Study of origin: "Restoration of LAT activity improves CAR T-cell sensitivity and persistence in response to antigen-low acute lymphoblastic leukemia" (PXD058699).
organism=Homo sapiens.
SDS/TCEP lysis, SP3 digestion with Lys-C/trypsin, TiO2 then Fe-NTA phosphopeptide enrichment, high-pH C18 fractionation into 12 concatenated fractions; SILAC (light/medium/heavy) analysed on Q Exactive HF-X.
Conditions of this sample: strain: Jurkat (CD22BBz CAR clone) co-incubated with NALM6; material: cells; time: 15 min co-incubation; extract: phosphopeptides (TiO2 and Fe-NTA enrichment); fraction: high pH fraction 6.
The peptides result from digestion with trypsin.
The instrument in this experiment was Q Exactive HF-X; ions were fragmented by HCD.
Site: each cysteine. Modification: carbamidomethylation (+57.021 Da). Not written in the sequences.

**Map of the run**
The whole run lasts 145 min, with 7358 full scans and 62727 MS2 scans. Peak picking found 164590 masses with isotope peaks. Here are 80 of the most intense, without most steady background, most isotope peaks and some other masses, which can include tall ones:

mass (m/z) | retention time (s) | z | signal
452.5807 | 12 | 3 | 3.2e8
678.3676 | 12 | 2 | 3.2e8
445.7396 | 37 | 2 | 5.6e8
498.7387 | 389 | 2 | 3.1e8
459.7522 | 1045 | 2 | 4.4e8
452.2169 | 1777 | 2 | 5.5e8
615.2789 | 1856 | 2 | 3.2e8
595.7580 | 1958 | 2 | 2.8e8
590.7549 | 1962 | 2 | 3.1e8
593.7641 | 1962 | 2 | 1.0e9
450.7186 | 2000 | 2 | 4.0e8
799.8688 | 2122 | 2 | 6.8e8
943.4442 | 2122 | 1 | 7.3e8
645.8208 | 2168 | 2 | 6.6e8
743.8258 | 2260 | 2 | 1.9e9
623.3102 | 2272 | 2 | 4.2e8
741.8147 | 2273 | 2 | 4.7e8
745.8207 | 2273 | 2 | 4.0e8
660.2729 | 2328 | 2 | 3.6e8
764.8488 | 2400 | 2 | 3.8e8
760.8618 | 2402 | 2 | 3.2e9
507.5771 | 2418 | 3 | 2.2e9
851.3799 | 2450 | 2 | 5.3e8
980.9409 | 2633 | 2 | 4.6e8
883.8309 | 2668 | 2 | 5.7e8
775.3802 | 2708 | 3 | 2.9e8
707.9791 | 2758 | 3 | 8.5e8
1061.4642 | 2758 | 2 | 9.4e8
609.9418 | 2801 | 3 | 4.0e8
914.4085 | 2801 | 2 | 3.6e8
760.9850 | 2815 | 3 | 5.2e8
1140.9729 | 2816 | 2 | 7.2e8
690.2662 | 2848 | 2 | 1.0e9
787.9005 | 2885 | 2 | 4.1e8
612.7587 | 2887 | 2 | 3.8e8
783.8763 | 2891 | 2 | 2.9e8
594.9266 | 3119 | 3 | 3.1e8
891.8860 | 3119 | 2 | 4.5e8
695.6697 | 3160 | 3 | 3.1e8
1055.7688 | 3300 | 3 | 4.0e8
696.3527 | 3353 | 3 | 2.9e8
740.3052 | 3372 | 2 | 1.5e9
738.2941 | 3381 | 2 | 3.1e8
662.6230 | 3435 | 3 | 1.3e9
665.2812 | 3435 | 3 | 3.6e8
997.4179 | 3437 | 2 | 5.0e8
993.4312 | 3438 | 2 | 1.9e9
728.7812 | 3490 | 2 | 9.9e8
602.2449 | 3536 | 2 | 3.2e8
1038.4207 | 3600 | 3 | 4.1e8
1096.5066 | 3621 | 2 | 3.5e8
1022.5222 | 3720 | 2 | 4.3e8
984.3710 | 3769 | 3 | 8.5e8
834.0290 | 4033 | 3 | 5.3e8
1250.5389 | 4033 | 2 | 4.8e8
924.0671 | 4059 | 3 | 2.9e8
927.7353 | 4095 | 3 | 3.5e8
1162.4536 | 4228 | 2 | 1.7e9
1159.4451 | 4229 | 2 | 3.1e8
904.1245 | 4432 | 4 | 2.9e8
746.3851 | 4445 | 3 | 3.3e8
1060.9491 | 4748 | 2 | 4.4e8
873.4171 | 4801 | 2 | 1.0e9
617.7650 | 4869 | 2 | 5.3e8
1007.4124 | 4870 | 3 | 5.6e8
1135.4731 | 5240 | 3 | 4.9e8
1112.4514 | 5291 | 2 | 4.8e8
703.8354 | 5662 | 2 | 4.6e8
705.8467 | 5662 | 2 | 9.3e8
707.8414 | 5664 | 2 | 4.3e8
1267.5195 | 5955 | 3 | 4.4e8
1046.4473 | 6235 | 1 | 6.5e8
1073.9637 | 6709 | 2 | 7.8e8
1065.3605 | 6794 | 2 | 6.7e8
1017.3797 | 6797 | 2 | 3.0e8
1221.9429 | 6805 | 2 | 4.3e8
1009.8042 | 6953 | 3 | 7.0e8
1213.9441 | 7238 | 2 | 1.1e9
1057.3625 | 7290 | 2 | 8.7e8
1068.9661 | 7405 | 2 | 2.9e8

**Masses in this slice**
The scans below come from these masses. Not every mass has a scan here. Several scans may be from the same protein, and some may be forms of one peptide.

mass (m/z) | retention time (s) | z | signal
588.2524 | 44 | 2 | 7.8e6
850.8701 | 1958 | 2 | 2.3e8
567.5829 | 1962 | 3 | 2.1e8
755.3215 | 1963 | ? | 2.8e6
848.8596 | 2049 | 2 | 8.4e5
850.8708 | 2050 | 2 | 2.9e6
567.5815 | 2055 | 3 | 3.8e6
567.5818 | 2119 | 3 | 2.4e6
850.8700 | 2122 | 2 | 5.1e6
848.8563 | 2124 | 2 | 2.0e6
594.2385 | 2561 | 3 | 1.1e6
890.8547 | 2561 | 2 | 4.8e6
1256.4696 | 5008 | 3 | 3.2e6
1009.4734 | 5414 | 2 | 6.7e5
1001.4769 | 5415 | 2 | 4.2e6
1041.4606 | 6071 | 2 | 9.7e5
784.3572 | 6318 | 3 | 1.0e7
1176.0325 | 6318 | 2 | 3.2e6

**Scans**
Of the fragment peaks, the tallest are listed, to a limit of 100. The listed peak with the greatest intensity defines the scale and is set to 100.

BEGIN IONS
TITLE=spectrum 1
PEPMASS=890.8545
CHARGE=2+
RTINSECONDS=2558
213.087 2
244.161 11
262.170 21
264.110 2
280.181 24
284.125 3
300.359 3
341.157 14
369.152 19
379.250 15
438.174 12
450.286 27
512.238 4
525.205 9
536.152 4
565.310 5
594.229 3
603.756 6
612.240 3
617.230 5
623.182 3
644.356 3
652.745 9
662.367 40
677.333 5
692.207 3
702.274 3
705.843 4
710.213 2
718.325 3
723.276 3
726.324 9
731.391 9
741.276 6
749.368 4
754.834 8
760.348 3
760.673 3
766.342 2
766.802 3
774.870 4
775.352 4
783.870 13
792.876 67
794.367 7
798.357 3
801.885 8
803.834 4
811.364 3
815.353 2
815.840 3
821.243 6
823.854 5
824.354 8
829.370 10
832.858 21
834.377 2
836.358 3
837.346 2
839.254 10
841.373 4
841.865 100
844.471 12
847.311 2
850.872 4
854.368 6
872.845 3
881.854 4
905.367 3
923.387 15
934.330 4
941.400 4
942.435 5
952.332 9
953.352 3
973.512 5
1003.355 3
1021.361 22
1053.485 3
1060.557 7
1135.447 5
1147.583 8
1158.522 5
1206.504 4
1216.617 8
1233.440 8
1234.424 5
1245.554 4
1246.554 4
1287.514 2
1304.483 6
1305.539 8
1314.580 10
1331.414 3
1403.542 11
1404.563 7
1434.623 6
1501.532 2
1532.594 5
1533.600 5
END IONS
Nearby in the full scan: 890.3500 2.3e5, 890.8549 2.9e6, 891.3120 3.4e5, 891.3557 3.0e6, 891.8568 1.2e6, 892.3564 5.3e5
Marked peaks: 280.181 [y2], 379.250 [y3], 450.286 [y4], 565.310 [y5], 662.367 [y6], 829.370 [y7], 942.435 [y8], 1158.522 [y10], 1245.554 [y11], 803.834 [y14++], 369.152 [b4], 536.152 [b5], 623.182 [b6], 710.213 [b7], 839.254 [b8], 952.332 [b9], 1331.414 [b12], 1501.532 [b14], 262.170 [y2-H2O], 644.356 [y6-H2O], 731.391 [y7-H3PO4], 811.364 [y7-H2O], 844.471 [y8-H3PO4], 973.512 [y9-H3PO4], 1053.485 [y9-H2O], 1060.557 [y10-H3PO4], 1147.583 [y11-H3PO4], 1314.580 [y12-H3PO4], 726.324 [y13-H3PO4++], 754.834 [y14-H3PO4++], 798.357 [y15-H3PO4++], 438.174 [b5-H3PO4], 525.205 [b6-H3PO4], 612.240 [b7-H3PO4], 692.207 [b7-H2O], 741.276 [b8-H3PO4], 821.243 [b8-H2O], 854.368 [b9-H3PO4], 934.330 [b9-H2O], 1021.361 [b10-H3PO4], 1233.440 [b12-H3PO4], 617.230 [b12-H3PO4++], 1304.483 [b13-H3PO4], 652.745 [b13-H3PO4++], 1403.542 [b14-H3PO4], 702.274 [b14-H3PO4++], 1532.594 [b15-H3PO4], 766.802 [b15-H3PO4++], 341.157 [a4], 841.865 [precursor-H3PO4++], 881.854 [precursor-H2O++], 213.087 [internal PD], 284.125 [internal PDA], 512.238 [internal PDAVE], 1246.554 [y11 isotope], 1533.600 [b15-H3PO4 isotope]
Top candidate: SSGHS[Phospho]SSELS[Phospho]PDAVEK[Label:2H(4)] [99%]

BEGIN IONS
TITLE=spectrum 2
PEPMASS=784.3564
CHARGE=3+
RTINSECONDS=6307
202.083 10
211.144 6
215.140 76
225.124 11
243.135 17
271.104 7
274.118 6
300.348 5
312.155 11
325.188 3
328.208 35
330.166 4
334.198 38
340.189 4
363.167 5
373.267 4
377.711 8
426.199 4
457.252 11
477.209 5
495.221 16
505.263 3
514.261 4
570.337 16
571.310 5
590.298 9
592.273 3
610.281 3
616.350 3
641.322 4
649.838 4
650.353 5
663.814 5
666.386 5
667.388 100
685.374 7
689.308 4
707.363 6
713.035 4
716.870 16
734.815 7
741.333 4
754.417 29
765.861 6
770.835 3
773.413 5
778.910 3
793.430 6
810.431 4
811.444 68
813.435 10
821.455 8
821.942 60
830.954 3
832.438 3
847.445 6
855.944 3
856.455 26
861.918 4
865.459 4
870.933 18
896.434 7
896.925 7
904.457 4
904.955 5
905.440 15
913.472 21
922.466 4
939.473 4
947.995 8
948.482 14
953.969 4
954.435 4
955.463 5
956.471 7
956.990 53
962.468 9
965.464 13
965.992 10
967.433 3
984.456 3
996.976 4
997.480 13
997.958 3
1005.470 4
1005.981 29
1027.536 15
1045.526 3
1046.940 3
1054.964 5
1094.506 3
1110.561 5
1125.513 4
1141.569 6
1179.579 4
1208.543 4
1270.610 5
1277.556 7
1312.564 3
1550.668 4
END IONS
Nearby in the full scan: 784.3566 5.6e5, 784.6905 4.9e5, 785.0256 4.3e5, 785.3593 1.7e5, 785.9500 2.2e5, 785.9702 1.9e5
Marked peaks: 328.208 [y2], 457.252 [y3], 570.337 [y4], 667.388 [y5], 334.198 [y5++], 754.417 [y6], 377.711 [y6++], 811.444 [y7], 1125.513 [y9], 765.861 [y12++], 870.933 [y14++], 954.435 [y15++], 1054.964 [y17++], 243.135 [b2], 330.166 [b3], 650.353 [y5-NH3], 325.188 [y5-H2O++], 793.430 [y7-H2O], 1027.536 [y9-H3PO4], 514.261 [y9-H3PO4++], 1141.569 [y10-H3PO4], 1270.610 [y11-H3PO4], 716.870 [y12-H3PO4++], 773.413 [y13-H3PO4++], 821.942 [y14-H3PO4++], 861.918 [y14-H2O++], 905.440 [y15-H3PO4++], 962.468 [y16-H3PO4++], 1005.981 [y17-H3PO4++], 225.124 [b2-H2O], 312.155 [b3-H2O], 426.199 [b4-H2O], 610.281 [b6-H3PO4], 965.464 [b8-H2O], 1094.506 [b9-H2O], 1208.543 [b10-H2O], 215.140 [a2], 202.083 [internal SN], 211.144 [internal PL], 340.189 [internal PLE], 373.267 [internal PLR[Label:13C(6)]], 616.350 [internal PLR[Label:13C(6)]EN]
Top candidate: ELSNS[Phospho]PLR[Label:13C(6)]ENS[Phospho]FGSPLEFR[Label:13C(6)] [99%]

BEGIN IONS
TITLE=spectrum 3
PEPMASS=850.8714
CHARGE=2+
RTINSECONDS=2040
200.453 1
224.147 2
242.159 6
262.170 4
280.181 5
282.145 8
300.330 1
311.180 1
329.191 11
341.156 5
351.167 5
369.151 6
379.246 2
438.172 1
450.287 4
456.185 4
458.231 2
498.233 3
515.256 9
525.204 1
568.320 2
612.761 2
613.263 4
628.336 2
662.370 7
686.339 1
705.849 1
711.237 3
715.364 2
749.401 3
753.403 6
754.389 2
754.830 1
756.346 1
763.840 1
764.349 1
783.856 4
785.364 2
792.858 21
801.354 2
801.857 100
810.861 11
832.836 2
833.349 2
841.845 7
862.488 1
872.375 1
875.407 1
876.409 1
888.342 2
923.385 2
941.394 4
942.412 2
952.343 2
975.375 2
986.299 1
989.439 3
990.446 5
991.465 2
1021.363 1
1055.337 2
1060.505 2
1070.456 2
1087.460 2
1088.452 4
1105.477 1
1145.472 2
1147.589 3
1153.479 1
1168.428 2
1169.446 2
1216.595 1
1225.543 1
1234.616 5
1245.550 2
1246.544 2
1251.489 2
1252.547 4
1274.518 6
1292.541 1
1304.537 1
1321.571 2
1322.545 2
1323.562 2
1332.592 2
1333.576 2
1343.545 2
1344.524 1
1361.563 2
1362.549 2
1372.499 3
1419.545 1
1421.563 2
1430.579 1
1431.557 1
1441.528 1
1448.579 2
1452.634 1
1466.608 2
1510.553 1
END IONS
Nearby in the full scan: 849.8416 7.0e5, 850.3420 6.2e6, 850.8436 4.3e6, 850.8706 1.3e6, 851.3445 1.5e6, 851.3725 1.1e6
Relative to scan 1, this peptide measures about 79.97 Da lighter. Recurring here: that scan's b4, b9, y2, y3, y4, y6 and y11. Moved by the same mass, divided by the ion's charge: that scan's b5 to 456.185, b14 to 1421.563, y7 to 749.401, y8 to 862.488, y14++ to 763.840.
Marked peaks: 280.181 [y2], 379.246 [y3], 450.287 [y4], 662.370 [y6], 749.401 [y7], 862.488 [y8], 1245.550 [y11], 1332.592 [y12], 763.840 [y14++], 369.151 [b4], 456.185 [b5], 952.343 [b9], 1421.563 [b14], 262.170 [y2-H2O], 1147.589 [y11-H3PO4], 1234.616 [y12-H3PO4], 686.339 [y13-H3PO4++], 754.830 [y14-H2O++], 438.172 [b5-H2O], 525.204 [b6-H2O], 941.394 [b10-H3PO4], 1021.363 [b10-H2O], 1153.479 [b12-H3PO4], 612.761 [b13-H3PO4++], 1452.634 [b15-H3PO4], 341.156 [a4], 1246.544 [y11 isotope]
Top candidate: SSGHSSS[Phospho]ELSPDAVEK[Label:2H(4)] [50%]; SSGHSS[Phospho]SELSPDAVEK[Label:2H(4)] [45%]

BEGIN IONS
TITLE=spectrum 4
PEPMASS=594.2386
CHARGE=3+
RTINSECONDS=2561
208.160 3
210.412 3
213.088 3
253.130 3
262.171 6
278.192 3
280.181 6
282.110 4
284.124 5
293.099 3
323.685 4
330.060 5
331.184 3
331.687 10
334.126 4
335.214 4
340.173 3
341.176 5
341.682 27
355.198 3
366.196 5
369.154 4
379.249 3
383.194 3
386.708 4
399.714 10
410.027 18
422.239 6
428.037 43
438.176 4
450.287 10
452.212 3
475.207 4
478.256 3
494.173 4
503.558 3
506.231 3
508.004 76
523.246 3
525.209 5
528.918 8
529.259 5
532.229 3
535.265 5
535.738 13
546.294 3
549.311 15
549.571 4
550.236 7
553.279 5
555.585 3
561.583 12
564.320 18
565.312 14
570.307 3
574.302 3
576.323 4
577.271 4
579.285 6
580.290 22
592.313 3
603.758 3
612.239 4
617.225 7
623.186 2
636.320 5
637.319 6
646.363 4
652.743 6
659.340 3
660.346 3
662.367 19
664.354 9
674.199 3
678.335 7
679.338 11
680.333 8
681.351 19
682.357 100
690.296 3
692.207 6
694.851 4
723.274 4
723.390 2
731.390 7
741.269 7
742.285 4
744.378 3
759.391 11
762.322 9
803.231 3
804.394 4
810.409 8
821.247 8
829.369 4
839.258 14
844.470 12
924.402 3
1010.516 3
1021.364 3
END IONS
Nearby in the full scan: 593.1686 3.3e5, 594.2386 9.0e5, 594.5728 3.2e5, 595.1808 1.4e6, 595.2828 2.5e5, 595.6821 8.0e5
Same neutral mass as scan 1, at another charge and at about the same time. Recurring here: that scan's b6, b8, y2, y3, y4, y5, y6 and y7.
Marked peaks: 280.181 [y2], 379.249 [y3], 450.287 [y4], 565.312 [y5], 662.367 [y6], 331.687 [y6++], 829.369 [y7], 369.154 [b4], 623.186 [b6], 839.258 [b8], 262.171 [y2-H2O], 731.390 [y7-H3PO4], 366.196 [y7-H3PO4++], 844.470 [y8-H3PO4], 438.176 [b5-H3PO4], 525.209 [b6-H3PO4], 612.239 [b7-H3PO4], 692.207 [b7-H2O], 821.247 [b8-H2O], 1021.364 [b10-H3PO4], 617.225 [b12-H3PO4++], 652.743 [b13-H3PO4++], 561.583 [precursor-H3PO4+++], 284.124 [internal PDA], 383.194 [internal PDAV]
Top candidate: SSGHS[Phospho]SSELS[Phospho]PDAVEK[Label:2H(4)] [65%]; SSGHSS[Phospho]SELS[Phospho]PDAVEK[Label:2H(4)] [15%]; SS[Phospho]GHSSSELS[Phospho]PDAVEK[Label:2H(4)] [10%]; S[Phospho]SGHSSSELS[Phospho]PDAVEK[Label:2H(4)] [10%]

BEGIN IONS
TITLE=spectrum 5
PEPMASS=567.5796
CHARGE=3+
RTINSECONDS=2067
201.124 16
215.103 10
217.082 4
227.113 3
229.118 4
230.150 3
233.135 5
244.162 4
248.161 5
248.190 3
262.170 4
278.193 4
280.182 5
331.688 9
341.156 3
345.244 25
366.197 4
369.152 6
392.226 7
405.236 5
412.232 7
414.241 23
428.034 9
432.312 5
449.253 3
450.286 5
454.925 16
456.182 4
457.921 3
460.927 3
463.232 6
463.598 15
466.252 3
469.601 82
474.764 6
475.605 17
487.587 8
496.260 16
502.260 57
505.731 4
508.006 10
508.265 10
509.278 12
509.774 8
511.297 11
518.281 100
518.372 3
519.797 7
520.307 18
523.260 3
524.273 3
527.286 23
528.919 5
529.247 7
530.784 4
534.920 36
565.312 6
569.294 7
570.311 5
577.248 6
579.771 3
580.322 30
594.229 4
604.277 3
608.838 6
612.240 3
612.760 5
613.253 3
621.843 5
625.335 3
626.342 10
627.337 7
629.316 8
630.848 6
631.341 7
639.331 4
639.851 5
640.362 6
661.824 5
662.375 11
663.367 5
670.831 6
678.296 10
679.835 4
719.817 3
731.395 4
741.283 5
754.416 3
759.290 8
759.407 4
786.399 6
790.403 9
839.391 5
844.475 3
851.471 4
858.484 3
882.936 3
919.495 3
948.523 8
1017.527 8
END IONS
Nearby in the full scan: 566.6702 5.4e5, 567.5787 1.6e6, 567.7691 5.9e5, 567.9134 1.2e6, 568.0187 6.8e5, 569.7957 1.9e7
Compared with scan 1, the neutral mass is about 79.98 Da lighter. Recurring here: that scan's b4, y2, y4, y5 and y6. Shifted by that mass: that scan's b5 to 456.182, b8 to 759.290.
Marked peaks: 280.182 [y2], 450.286 [y4], 565.312 [y5], 662.375 [y6], 331.688 [y6++], 579.771 [y10++], 369.152 [b4], 456.182 [b5], 759.290 [b8], 262.170 [y2-H2O], 731.395 [y7-H3PO4], 366.197 [y7-H3PO4++], 844.475 [y8-H3PO4], 530.784 [y10-H3PO4++], 612.240 [b7-H2O], 741.283 [b8-H2O], 577.248 [b12-H3PO4++], 612.760 [b13-H3PO4++], 341.156 [a4], 534.920 [precursor-H3PO4+++]
Top candidate: SSGHSSSELS[Phospho]PDAVEK[Label:2H(4)] [90%]

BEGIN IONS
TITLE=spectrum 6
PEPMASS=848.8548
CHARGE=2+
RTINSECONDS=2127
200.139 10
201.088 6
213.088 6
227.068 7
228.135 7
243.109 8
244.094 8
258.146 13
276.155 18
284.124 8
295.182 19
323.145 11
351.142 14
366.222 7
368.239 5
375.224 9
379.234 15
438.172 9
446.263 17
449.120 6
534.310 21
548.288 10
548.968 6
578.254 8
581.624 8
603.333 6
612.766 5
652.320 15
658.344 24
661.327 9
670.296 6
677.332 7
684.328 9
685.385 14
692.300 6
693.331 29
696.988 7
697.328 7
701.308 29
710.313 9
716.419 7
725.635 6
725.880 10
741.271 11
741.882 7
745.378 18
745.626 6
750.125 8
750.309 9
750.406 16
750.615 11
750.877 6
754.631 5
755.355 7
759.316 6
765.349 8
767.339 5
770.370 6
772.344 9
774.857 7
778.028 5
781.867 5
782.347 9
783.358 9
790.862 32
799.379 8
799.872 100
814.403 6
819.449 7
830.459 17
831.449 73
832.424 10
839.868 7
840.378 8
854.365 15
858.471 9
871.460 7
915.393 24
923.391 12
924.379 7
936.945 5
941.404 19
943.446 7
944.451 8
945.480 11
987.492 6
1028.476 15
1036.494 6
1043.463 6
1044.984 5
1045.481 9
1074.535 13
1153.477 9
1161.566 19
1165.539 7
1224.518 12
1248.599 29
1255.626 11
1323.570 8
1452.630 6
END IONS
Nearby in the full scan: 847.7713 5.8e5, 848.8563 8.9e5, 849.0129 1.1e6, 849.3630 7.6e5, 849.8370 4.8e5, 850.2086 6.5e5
Compared with scan 5, this peptide measures about 4.02 Da lighter. Shifted by that mass: scan 5's y2 to 276.155, y4 to 446.263, y6 to 658.344.
Marked peaks: 276.155 [y2], 375.224 [y3], 446.263 [y4], 658.344 [y6], 745.378 [y7], 858.471 [y8], 987.492 [y9], 1074.535 [y10], 1161.566 [y11], 1248.599 [y12], 693.331 [y13++], 765.349 [y15++], 449.120 [b4], 258.146 [y2-H2O], 684.328 [y13-H2O++], 351.142 [b4-H3PO4], 438.172 [b5-H3PO4], 741.271 [b8-H3PO4], 854.365 [b9-H3PO4], 941.404 [b10-H3PO4], 1153.477 [b12-H3PO4], 1224.518 [b13-H3PO4], 612.766 [b13-H3PO4++], 1323.570 [b14-H3PO4], 1452.630 [b15-H3PO4], 799.872 [precursor-H3PO4++], 839.868 [precursor-H2O++], 284.124 [internal PDA], 840.378 [precursor-H2O++ isotope]
Top candidate: S[Phospho]SGHSSSELSPDAVEK [80%]; SS[Phospho]GHSSSELSPDAVEK [15%]

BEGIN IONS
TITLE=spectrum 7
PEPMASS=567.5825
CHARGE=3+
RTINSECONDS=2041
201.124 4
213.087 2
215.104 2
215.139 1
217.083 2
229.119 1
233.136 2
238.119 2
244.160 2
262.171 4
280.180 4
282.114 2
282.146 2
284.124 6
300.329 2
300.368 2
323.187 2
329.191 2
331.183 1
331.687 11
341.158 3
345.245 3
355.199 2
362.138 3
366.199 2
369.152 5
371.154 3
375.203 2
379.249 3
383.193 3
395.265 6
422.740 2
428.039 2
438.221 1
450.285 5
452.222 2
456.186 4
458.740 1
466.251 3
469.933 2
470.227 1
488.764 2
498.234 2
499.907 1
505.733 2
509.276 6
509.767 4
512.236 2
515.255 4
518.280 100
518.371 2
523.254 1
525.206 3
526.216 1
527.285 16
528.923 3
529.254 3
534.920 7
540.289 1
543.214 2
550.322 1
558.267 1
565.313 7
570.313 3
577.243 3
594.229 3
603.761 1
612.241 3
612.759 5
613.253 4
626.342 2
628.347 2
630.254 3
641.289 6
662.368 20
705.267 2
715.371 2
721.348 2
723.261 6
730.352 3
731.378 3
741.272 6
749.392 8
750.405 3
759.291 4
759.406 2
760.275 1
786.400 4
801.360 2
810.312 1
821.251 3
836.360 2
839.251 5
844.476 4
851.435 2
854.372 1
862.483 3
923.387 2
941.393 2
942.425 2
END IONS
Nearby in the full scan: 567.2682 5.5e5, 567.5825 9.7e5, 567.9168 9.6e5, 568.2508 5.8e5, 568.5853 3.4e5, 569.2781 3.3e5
Same precursor as scan 5 and at about the same time. A modification may sit on another residue here, which would move the fragments between the two sites. Recurring here: that scan's b4, b5, y2, y4, y5, y6 and y6++.
Marked peaks: 280.180 [y2], 379.249 [y3], 450.285 [y4], 565.313 [y5], 662.368 [y6], 331.687 [y6++], 749.392 [y7], 375.203 [y7++], 862.483 [y8], 369.152 [b4], 456.186 [b5], 543.214 [b6], 839.251 [b8], 262.171 [y2-H2O], 731.378 [y7-H2O], 366.199 [y7-H2O++], 844.476 [y8-H2O], 422.740 [y8-H2O++], 525.206 [b6-H2O], 612.241 [b7-H3PO4], 741.272 [b8-H3PO4], 821.251 [b8-H2O], 854.372 [b9-H3PO4], 941.393 [b10-H3PO4], 577.243 [b12-H3PO4++], 612.759 [b13-H3PO4++], 341.158 [a4], 534.920 [precursor-H3PO4+++], 284.124 [internal PDA], 371.154 [internal SPDA], 383.193 [internal PDAV], 512.236 [internal PDAVE]
Top candidate: SSGHSSS[Phospho]ELSPDAVEK[Label:2H(4)] [55%]; SSGHSS[Phospho]SELSPDAVEK[Label:2H(4)] [25%]; SSGHSSSELS[Phospho]PDAVEK[Label:2H(4)] [15%]

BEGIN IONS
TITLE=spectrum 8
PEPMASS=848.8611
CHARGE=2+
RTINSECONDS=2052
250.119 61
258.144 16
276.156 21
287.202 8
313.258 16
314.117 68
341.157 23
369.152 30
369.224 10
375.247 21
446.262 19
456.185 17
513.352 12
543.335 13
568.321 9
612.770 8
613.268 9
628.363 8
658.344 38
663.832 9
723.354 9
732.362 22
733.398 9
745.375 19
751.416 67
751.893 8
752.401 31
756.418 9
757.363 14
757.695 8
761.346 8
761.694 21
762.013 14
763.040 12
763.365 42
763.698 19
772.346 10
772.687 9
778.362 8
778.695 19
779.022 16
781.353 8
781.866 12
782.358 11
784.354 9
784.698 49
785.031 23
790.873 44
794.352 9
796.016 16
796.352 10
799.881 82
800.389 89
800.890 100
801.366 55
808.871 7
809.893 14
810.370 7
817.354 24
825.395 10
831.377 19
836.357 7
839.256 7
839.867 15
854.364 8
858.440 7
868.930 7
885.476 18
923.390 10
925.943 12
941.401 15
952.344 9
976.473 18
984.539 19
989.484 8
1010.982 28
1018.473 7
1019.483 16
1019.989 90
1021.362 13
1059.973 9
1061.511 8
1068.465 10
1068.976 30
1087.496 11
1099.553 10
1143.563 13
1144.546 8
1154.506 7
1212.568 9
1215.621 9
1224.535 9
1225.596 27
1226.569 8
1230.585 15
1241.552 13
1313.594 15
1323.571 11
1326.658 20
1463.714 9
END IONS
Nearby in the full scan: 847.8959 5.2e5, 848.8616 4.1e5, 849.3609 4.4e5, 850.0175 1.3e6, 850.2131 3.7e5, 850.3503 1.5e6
Against scan 1, the neutral mass is about 83.99 Da lighter. Shared peaks include scan 1's b4, b8 and b9. Shifted by that mass: that scan's y7 to 745.375.
Marked peaks: 276.156 [y2], 446.262 [y4], 658.344 [y6], 745.375 [y7], 1154.506 [y10], 369.152 [b4], 456.185 [b5], 839.256 [b8], 952.344 [b9], 258.144 [y2-H2O], 1143.563 [y11-H3PO4], 1230.585 [y12-H3PO4], 854.364 [b9-H3PO4], 941.401 [b10-H3PO4], 1021.362 [b10-H2O], 341.157 [a4]
Top candidate: SSGHSSS[Phospho]ELSPDAVEK [70%]; SSGHSS[Phospho]SELSPDAVEK [25%]

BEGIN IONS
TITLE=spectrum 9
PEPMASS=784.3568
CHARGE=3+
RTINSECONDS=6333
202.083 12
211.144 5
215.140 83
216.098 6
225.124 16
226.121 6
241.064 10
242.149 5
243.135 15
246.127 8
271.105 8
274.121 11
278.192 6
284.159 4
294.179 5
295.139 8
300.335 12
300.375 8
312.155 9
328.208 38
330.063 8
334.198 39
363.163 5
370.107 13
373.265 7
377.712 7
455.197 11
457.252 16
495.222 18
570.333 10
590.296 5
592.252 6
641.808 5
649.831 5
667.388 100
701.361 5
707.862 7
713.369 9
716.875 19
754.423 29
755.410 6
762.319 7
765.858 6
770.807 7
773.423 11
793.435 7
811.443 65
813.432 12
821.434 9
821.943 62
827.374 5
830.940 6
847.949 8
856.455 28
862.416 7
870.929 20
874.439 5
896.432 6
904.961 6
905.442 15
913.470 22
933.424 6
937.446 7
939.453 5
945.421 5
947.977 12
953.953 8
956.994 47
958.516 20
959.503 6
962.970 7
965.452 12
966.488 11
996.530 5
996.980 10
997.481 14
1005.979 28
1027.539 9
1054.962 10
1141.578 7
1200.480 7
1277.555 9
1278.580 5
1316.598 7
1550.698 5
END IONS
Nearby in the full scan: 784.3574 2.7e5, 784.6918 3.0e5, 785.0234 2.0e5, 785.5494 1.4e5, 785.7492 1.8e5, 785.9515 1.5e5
Same precursor as scan 2 and at about the same time. Recurring here: scan 2's y5, y5++, y6, y6++, y7, y12++, y14++ and y17++.
Marked peaks: 328.208 [y2], 457.252 [y3], 570.333 [y4], 667.388 [y5], 334.198 [y5++], 754.423 [y6], 377.712 [y6++], 811.443 [y7], 958.516 [y8], 765.858 [y12++], 870.929 [y14++], 1054.962 [y17++], 243.135 [b2], 770.807 [b12++], 793.435 [y7-H2O], 1027.539 [y9-H3PO4], 1141.578 [y10-H3PO4], 716.875 [y12-H3PO4++], 773.423 [y13-H3PO4++], 821.943 [y14-H3PO4++], 862.416 [y14-NH3++], 905.442 [y15-H3PO4++], 945.421 [y15-H2O++], 1005.979 [y17-H3PO4++], 225.124 [b2-H2O], 312.155 [b3-H2O], 965.452 [b8-H2O], 215.140 [a2], 202.083 [internal SN], 211.144 [internal PL], 373.265 [internal PLR[Label:13C(6)]]
Top candidate: ELSNS[Phospho]PLR[Label:13C(6)]ENS[Phospho]FGSPLEFR[Label:13C(6)] [99%]

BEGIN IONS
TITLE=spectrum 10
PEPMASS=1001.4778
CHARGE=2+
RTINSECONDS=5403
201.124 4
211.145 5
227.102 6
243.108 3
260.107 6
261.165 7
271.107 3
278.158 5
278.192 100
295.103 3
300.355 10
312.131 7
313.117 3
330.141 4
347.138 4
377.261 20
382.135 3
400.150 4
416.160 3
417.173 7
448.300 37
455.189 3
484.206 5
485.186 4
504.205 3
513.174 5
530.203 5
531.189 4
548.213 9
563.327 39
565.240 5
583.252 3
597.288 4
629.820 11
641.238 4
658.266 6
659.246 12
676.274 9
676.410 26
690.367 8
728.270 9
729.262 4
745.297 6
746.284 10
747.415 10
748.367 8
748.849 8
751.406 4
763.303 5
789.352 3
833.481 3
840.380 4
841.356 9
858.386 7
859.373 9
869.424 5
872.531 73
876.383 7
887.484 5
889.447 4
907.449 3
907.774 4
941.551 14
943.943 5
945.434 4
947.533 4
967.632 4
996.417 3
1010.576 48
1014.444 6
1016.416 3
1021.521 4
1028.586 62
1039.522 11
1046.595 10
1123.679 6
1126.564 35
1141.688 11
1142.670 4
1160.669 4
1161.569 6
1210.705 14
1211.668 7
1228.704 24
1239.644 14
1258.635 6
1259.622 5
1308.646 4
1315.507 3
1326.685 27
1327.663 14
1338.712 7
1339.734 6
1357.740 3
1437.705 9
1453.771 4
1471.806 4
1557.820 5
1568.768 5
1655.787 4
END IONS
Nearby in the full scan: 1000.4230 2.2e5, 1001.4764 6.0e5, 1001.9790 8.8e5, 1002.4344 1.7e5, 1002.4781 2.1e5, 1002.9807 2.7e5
Marked peaks: 278.192 [y2], 377.261 [y3], 448.300 [y4], 563.327 [y5], 676.410 [y6], 872.531 [y8], 1039.522 [y9], 1126.564 [y10], 1239.644 [y11], 1326.685 [y12], 1568.768 [y14], 1655.787 [y15], 260.107 [b3], 347.138 [b4], 548.213 [b6], 676.274 [b7], 763.303 [b8], 876.383 [b9], 261.165 [y2-NH3], 941.551 [y9-H3PO4], 1021.521 [y9-H2O], 1028.586 [y10-H3PO4], 1228.704 [y12-H3PO4], 1437.705 [y13-NH3], 1557.820 [y15-H3PO4], 416.160 [b5-H2O], 530.203 [b6-H2O], 531.189 [b6-NH3], 658.266 [b7-H2O], 659.246 [b7-NH3], 745.297 [b8-H2O], 746.284 [b8-NH3], 858.386 [b9-H2O], 859.373 [b9-NH3], 201.124 [internal SI], 243.108 [internal NQ], 312.131 [internal SNQ-H2O], 330.141 [internal SNQ], 417.173 [internal SSNQ]
Top candidate: AGMSSNQSISS[Phospho]PVLDAVPR[Label:13C(6)] [99%]

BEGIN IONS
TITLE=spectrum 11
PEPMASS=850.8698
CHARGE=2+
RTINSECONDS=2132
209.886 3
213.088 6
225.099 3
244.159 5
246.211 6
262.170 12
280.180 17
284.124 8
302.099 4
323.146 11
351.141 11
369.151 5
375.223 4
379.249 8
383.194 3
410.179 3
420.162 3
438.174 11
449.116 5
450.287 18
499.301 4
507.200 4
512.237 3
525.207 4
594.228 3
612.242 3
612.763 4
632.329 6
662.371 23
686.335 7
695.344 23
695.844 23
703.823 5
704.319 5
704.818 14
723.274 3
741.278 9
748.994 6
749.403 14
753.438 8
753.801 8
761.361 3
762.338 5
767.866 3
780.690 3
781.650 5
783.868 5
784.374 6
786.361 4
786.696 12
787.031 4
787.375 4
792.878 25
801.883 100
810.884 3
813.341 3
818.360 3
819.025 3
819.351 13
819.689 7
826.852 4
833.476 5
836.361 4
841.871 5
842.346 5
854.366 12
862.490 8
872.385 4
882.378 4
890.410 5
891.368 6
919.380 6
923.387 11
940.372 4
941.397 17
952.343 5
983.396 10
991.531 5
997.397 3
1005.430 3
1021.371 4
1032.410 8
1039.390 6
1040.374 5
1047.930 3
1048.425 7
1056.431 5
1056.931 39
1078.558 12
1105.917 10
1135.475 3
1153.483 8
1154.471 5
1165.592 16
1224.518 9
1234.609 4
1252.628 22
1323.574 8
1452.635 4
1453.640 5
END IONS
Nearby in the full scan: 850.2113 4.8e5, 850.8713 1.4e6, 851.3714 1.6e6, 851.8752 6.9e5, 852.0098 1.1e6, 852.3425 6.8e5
Same neutral mass as scan 5, in a different charge state. A modification may sit on another residue here, which would move the fragments between the two sites. Recurring here: scan 5's y2, y4 and y6.
Marked peaks: 280.180 [y2], 379.249 [y3], 450.287 [y4], 662.371 [y6], 749.403 [y7], 862.490 [y8], 991.531 [y9], 1078.558 [y10], 1165.592 [y11], 1252.628 [y12], 695.344 [y13++], 449.116 [b4], 952.343 [b9], 1039.390 [b10], 262.170 [y2-H2O], 1234.609 [y12-H2O], 686.335 [y13-H2O++], 351.141 [b4-H3PO4], 438.174 [b5-H3PO4], 525.207 [b6-H3PO4], 612.242 [b7-H3PO4], 741.278 [b8-H3PO4], 854.366 [b9-H3PO4], 941.397 [b10-H3PO4], 1021.371 [b10-H2O], 1153.483 [b12-H3PO4], 1224.518 [b13-H3PO4], 612.763 [b13-H3PO4++], 1323.574 [b14-H3PO4], 1452.635 [b15-H3PO4], 801.883 [precursor-H3PO4++], 841.871 [precursor-H2O++], 842.346 [precursor-NH3++], 213.088 [internal PD], 225.099 [internal HS], 284.124 [internal PDA], 369.151 [internal SGHS], 383.194 [internal PDAV], 512.237 [internal PDAVE], 695.844 [y13++ isotope], 1453.640 [b15-H3PO4 isotope]
Top candidate: S[Phospho]SGHSSSELSPDAVEK[Label:2H(4)] [60%]; SS[Phospho]GHSSSELSPDAVEK[Label:2H(4)] [35%]

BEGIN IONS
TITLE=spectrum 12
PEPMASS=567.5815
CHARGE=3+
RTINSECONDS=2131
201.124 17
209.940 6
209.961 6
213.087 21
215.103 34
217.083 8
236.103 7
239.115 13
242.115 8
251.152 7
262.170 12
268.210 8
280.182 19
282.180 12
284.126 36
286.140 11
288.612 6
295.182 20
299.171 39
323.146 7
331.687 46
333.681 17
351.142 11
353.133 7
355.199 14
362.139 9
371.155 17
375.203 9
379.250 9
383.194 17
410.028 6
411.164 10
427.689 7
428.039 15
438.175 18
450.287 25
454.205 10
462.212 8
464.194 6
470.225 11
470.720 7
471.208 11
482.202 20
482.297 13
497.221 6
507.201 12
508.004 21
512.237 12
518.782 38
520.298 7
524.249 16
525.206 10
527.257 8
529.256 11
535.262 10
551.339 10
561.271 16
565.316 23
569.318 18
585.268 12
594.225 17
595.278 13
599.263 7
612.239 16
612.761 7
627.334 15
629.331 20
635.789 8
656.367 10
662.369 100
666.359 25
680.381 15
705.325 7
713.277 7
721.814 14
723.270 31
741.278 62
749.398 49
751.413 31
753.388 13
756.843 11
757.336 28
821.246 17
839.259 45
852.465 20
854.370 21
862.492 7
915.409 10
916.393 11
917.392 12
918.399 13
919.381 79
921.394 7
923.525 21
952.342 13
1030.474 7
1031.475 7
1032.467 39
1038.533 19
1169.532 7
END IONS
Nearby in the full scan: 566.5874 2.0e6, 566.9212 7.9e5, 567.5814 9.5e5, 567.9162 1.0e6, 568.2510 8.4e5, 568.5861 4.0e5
Marked peaks: 280.182 [y2], 379.250 [y3], 450.287 [y4], 565.316 [y5], 662.369 [y6], 331.687 [y6++], 749.398 [y7], 375.203 [y7++], 862.492 [y8], 839.259 [b8], 952.342 [b9], 262.170 [y2-H2O], 351.142 [b4-H3PO4], 438.175 [b5-H3PO4], 525.206 [b6-H3PO4], 612.239 [b7-H3PO4], 741.278 [b8-H3PO4], 821.246 [b8-H2O], 854.370 [b9-H3PO4], 427.689 [b9-H3PO4++], 471.208 [b10-H3PO4++], 612.761 [b13-H3PO4++], 284.126 [internal PDA], 286.140 [internal DAV], 371.155 [internal SPDA], 383.194 [internal PDAV], 512.237 [internal PDAVE]
Top candidate: S[Phospho]SGHSSSELSPDAVEK[Label:2H(4)] [45%]; SS[Phospho]GHSSSELSPDAVEK[Label:2H(4)] [25%]; SSGHS[Phospho]SSELSPDAVEK[Label:2H(4)] [15%]; SSGHSS[Phospho]SELSPDAVEK[Label:2H(4)] [10%]

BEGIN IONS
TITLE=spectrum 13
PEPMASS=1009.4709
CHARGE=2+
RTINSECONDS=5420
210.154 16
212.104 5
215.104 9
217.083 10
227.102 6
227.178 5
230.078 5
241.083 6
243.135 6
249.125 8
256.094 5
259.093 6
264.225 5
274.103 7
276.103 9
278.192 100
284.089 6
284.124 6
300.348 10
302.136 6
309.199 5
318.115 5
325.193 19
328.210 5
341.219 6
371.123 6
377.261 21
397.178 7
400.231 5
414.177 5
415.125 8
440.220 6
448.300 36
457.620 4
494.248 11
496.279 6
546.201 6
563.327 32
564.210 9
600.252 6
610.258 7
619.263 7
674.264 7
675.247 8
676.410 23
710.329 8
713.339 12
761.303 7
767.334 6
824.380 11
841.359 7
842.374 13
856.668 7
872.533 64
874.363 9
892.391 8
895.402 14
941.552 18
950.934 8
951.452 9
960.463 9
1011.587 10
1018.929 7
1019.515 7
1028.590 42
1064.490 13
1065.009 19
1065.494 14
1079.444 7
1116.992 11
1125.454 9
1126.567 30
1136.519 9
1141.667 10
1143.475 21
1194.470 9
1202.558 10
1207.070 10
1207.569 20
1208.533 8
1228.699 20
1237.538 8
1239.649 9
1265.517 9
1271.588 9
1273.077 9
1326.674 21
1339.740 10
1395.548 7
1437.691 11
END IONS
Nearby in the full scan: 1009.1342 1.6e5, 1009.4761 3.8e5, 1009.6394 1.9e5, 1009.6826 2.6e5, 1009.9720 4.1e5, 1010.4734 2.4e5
Compared with scan 10, this peptide measures about 15.99 Da heavier. Shared peaks include scan 10's y3, y4, y5, y6, y8, y10, y11 and y12. Moved by the same mass: that scan's b6 to 564.210.
Marked peaks: 278.192 [y2], 377.261 [y3], 448.300 [y4], 563.327 [y5], 676.410 [y6], 872.533 [y8], 1126.567 [y10], 1239.649 [y11], 1326.674 [y12], 276.103 [b3], 564.210 [b6], 892.391 [b9], 941.552 [y9-H3PO4], 1028.590 [y10-H3PO4], 1141.667 [y11-H3PO4], 1228.699 [y12-H3PO4], 212.104 [b3-CH4SO], 546.201 [b6-H2O], 674.264 [b7-H2O], 675.247 [b7-NH3], 496.279 [internal PVLDA]
Top candidate: AGM[Oxidation]SSNQSISS[Phospho]PVLDAVPR[Label:13C(6)] [98%]

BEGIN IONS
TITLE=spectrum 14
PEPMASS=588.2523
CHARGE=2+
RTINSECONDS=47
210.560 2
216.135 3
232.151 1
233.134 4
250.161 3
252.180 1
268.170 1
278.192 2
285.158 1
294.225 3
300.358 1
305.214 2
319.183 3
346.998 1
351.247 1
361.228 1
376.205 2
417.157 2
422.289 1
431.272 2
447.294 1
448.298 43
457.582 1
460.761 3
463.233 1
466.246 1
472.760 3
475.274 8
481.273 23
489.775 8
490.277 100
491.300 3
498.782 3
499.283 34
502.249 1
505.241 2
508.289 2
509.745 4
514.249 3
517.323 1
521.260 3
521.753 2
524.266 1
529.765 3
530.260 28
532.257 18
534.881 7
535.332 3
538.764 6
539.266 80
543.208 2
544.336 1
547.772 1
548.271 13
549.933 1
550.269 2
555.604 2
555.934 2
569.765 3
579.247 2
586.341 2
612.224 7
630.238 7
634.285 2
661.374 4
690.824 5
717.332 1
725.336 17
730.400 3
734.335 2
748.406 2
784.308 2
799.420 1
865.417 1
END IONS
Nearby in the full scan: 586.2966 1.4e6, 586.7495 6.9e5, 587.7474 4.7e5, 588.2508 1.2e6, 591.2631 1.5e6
Marked peaks: 294.225 [y2], 351.247 [y3], 448.298 [y4], 250.161 [b2], 417.157 [b3], 431.272 [y4-NH3], 517.323 [y5-H3PO4], 661.374 [y7-H3PO4], 232.151 [b2-H2O], 233.134 [b2-NH3], 319.183 [b3-H3PO4], 376.205 [b4-H3PO4], 463.233 [b5-H3PO4], 543.208 [b5-H2O], 630.238 [b6-H3PO4], 784.308 [b8-H3PO4], 539.266 [precursor-H3PO4++], 579.247 [precursor-H2O++]
Top candidate: SR[Label:13C(6)]S[Phospho]GSS[Phospho]PGLR[Label:13C(6)] [30%]; S[Phospho]R[Label:13C(6)]SGSS[Phospho]PGLR[Label:13C(6)] [25%]; SR[Label:13C(6)]S[Phospho]GS[Phospho]SPGLR[Label:13C(6)] [20%]; S[Phospho]R[Label:13C(6)]SGS[Phospho]SPGLR[Label:13C(6)] [15%]

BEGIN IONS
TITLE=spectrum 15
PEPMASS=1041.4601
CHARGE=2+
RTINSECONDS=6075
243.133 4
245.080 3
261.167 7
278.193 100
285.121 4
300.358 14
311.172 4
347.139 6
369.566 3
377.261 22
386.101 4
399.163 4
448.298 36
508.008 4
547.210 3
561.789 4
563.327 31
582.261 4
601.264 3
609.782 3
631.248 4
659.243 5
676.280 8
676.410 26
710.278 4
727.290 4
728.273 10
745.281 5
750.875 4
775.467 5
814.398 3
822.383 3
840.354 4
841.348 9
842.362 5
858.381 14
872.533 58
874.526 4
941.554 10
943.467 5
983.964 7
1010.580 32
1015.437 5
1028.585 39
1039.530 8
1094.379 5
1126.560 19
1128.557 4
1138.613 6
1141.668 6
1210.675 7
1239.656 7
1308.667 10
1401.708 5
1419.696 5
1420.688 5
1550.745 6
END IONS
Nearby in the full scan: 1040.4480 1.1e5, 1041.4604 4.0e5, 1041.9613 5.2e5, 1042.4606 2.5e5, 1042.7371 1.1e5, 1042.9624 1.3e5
Against scan 10, this peptide measures about 79.96 Da heavier. The peaks in common include that scan's y3, y4, y5, y6, y8, y9, y10 and y11.
Marked peaks: 278.193 [y2], 377.261 [y3], 448.298 [y4], 563.327 [y5], 676.410 [y6], 872.533 [y8], 1039.530 [y9], 1126.560 [y10], 1239.656 [y11], 347.139 [b4], 676.280 [b7], 261.167 [y2-NH3], 941.554 [y9-H3PO4], 1028.585 [y10-H3PO4], 1141.668 [y11-H3PO4], 1308.667 [y12-H3PO4], 659.243 [b7-NH3], 858.381 [b9-H3PO4]
Top candidate: AGMSSNQS[Phospho]ISS[Phospho]PVLDAVPR[Label:13C(6)] [95%]

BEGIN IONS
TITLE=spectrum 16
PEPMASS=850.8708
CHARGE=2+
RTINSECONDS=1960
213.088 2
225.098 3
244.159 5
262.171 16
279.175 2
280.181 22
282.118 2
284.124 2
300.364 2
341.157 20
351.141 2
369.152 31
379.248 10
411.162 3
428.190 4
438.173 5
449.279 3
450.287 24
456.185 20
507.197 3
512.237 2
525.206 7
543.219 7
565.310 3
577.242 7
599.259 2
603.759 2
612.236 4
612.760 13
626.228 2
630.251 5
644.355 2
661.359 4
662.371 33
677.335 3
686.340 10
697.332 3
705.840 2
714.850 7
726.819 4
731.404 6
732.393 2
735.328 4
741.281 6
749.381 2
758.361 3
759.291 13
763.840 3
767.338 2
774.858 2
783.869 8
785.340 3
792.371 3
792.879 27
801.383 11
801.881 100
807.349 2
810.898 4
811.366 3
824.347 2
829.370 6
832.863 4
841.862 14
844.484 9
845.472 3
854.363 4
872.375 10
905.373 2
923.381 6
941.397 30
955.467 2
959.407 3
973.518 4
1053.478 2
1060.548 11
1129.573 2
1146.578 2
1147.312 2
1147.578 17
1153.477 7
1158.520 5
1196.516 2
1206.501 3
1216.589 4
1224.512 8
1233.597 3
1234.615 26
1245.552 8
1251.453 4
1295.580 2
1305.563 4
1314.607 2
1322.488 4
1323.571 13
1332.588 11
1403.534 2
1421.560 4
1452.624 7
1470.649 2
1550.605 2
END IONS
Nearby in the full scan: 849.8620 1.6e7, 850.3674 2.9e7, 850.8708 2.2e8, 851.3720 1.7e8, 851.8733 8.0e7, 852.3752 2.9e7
The same neutral mass as scan 5, in a different charge state, but 2 min earlier. The peaks in common include scan 5's b4, b5, b8, y2, y4, y5 and y6.
Marked peaks: 280.181 [y2], 379.248 [y3], 450.287 [y4], 565.310 [y5], 662.371 [y6], 829.370 [y7], 1158.520 [y10], 1245.552 [y11], 1332.588 [y12], 735.328 [y13++], 763.840 [y14++], 807.349 [y15++], 369.152 [b4], 456.185 [b5], 543.219 [b6], 630.251 [b7], 759.291 [b8], 872.375 [b9], 1251.453 [b12], 626.228 [b12++], 1322.488 [b13], 1421.560 [b14], 1550.605 [b15], 262.171 [y2-H2O], 644.355 [y6-H2O], 973.518 [y9-H3PO4], 1053.478 [y9-H2O], 1060.548 [y10-H3PO4], 1147.578 [y11-H3PO4], 1234.615 [y12-H3PO4], 686.340 [y13-H3PO4++], 714.850 [y14-H3PO4++], 758.361 [y15-H3PO4++], 351.141 [b4-H2O], 438.173 [b5-H2O], 525.206 [b6-H2O], 612.236 [b7-H2O], 741.281 [b8-H2O], 854.363 [b9-H2O], 941.397 [b10-H3PO4], 1153.477 [b12-H3PO4], 577.242 [b12-H3PO4++], 1224.512 [b13-H3PO4], 612.760 [b13-H3PO4++], 1323.571 [b14-H3PO4], 1403.534 [b14-H2O], 1452.624 [b15-H3PO4], 726.819 [b15-H3PO4++], 341.157 [a4], 428.190 [a5], 801.881 [precursor-H3PO4++], 841.862 [precursor-H2O++], 213.088 [internal PD], 225.098 [internal HS], 282.118 [internal SGH], 284.124 [internal PDA], 512.237 [internal PDAVE]
Top candidate: SSGHSSSELS[Phospho]PDAVEK[Label:2H(4)] [99%]

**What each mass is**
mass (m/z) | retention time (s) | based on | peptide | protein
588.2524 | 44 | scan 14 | SR[Label:13C(6)]S[Phospho]GSS[Phospho]PGLR[Label:13C(6)] (site uncertain) | SRRM2
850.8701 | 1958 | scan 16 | SSGHSSSELS[Phospho]PDAVEK[Label:2H(4)] | SRRM2
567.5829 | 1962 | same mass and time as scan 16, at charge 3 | SSGHSSSELS[Phospho]PDAVEK[Label:2H(4)] | SRRM2
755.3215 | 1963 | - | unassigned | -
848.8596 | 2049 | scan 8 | SSGHSSS[Phospho]ELSPDAVEK (site uncertain) | SRRM2
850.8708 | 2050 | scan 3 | SSGHSSS[Phospho]ELSPDAVEK[Label:2H(4)] (site uncertain) | SRRM2
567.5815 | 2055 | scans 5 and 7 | SSGHSSSELS[Phospho]PDAVEK[Label:2H(4)] | SRRM2
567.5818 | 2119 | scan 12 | S[Phospho]SGHSSSELSPDAVEK[Label:2H(4)] (site uncertain) | SRRM2
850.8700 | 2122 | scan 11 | S[Phospho]SGHSSSELSPDAVEK[Label:2H(4)] (site uncertain) | SRRM2
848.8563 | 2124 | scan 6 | S[Phospho]SGHSSSELSPDAVEK (site uncertain) | SRRM2
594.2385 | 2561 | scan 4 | SSGHS[Phospho]SSELS[Phospho]PDAVEK[Label:2H(4)] (site uncertain) | SRRM2
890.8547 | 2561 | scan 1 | SSGHS[Phospho]SSELS[Phospho]PDAVEK[Label:2H(4)] | SRRM2
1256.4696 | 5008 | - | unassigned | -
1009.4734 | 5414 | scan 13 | AGM[Oxidation]SSNQSISS[Phospho]PVLDAVPR[Label:13C(6)] | SRRM2
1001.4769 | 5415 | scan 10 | AGMSSNQSISS[Phospho]PVLDAVPR[Label:13C(6)] | SRRM2
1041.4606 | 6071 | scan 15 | AGMSSNQS[Phospho]ISS[Phospho]PVLDAVPR[Label:13C(6)] | SRRM2
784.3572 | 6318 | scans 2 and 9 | ELSNS[Phospho]PLR[Label:13C(6)]ENS[Phospho]FGSPLEFR[Label:13C(6)] | SRRM2
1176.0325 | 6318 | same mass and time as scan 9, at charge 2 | ELSNS[Phospho]PLR[Label:13C(6)]ENS[Phospho]FGSPLEFR[Label:13C(6)] | SRRM2

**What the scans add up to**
- Scans 1, 2, 3, 4, 5, 6, 7, 8, 9, 10, 11, 12, 13, 14, 15 and 16: 4 peptides of Serine/arginine repetitive matrix protein 2 (SRRM2, Q9UQ35). These scans cover residues 1316-1334, 1378-1412 and 1439-1448 of its 2752 residues.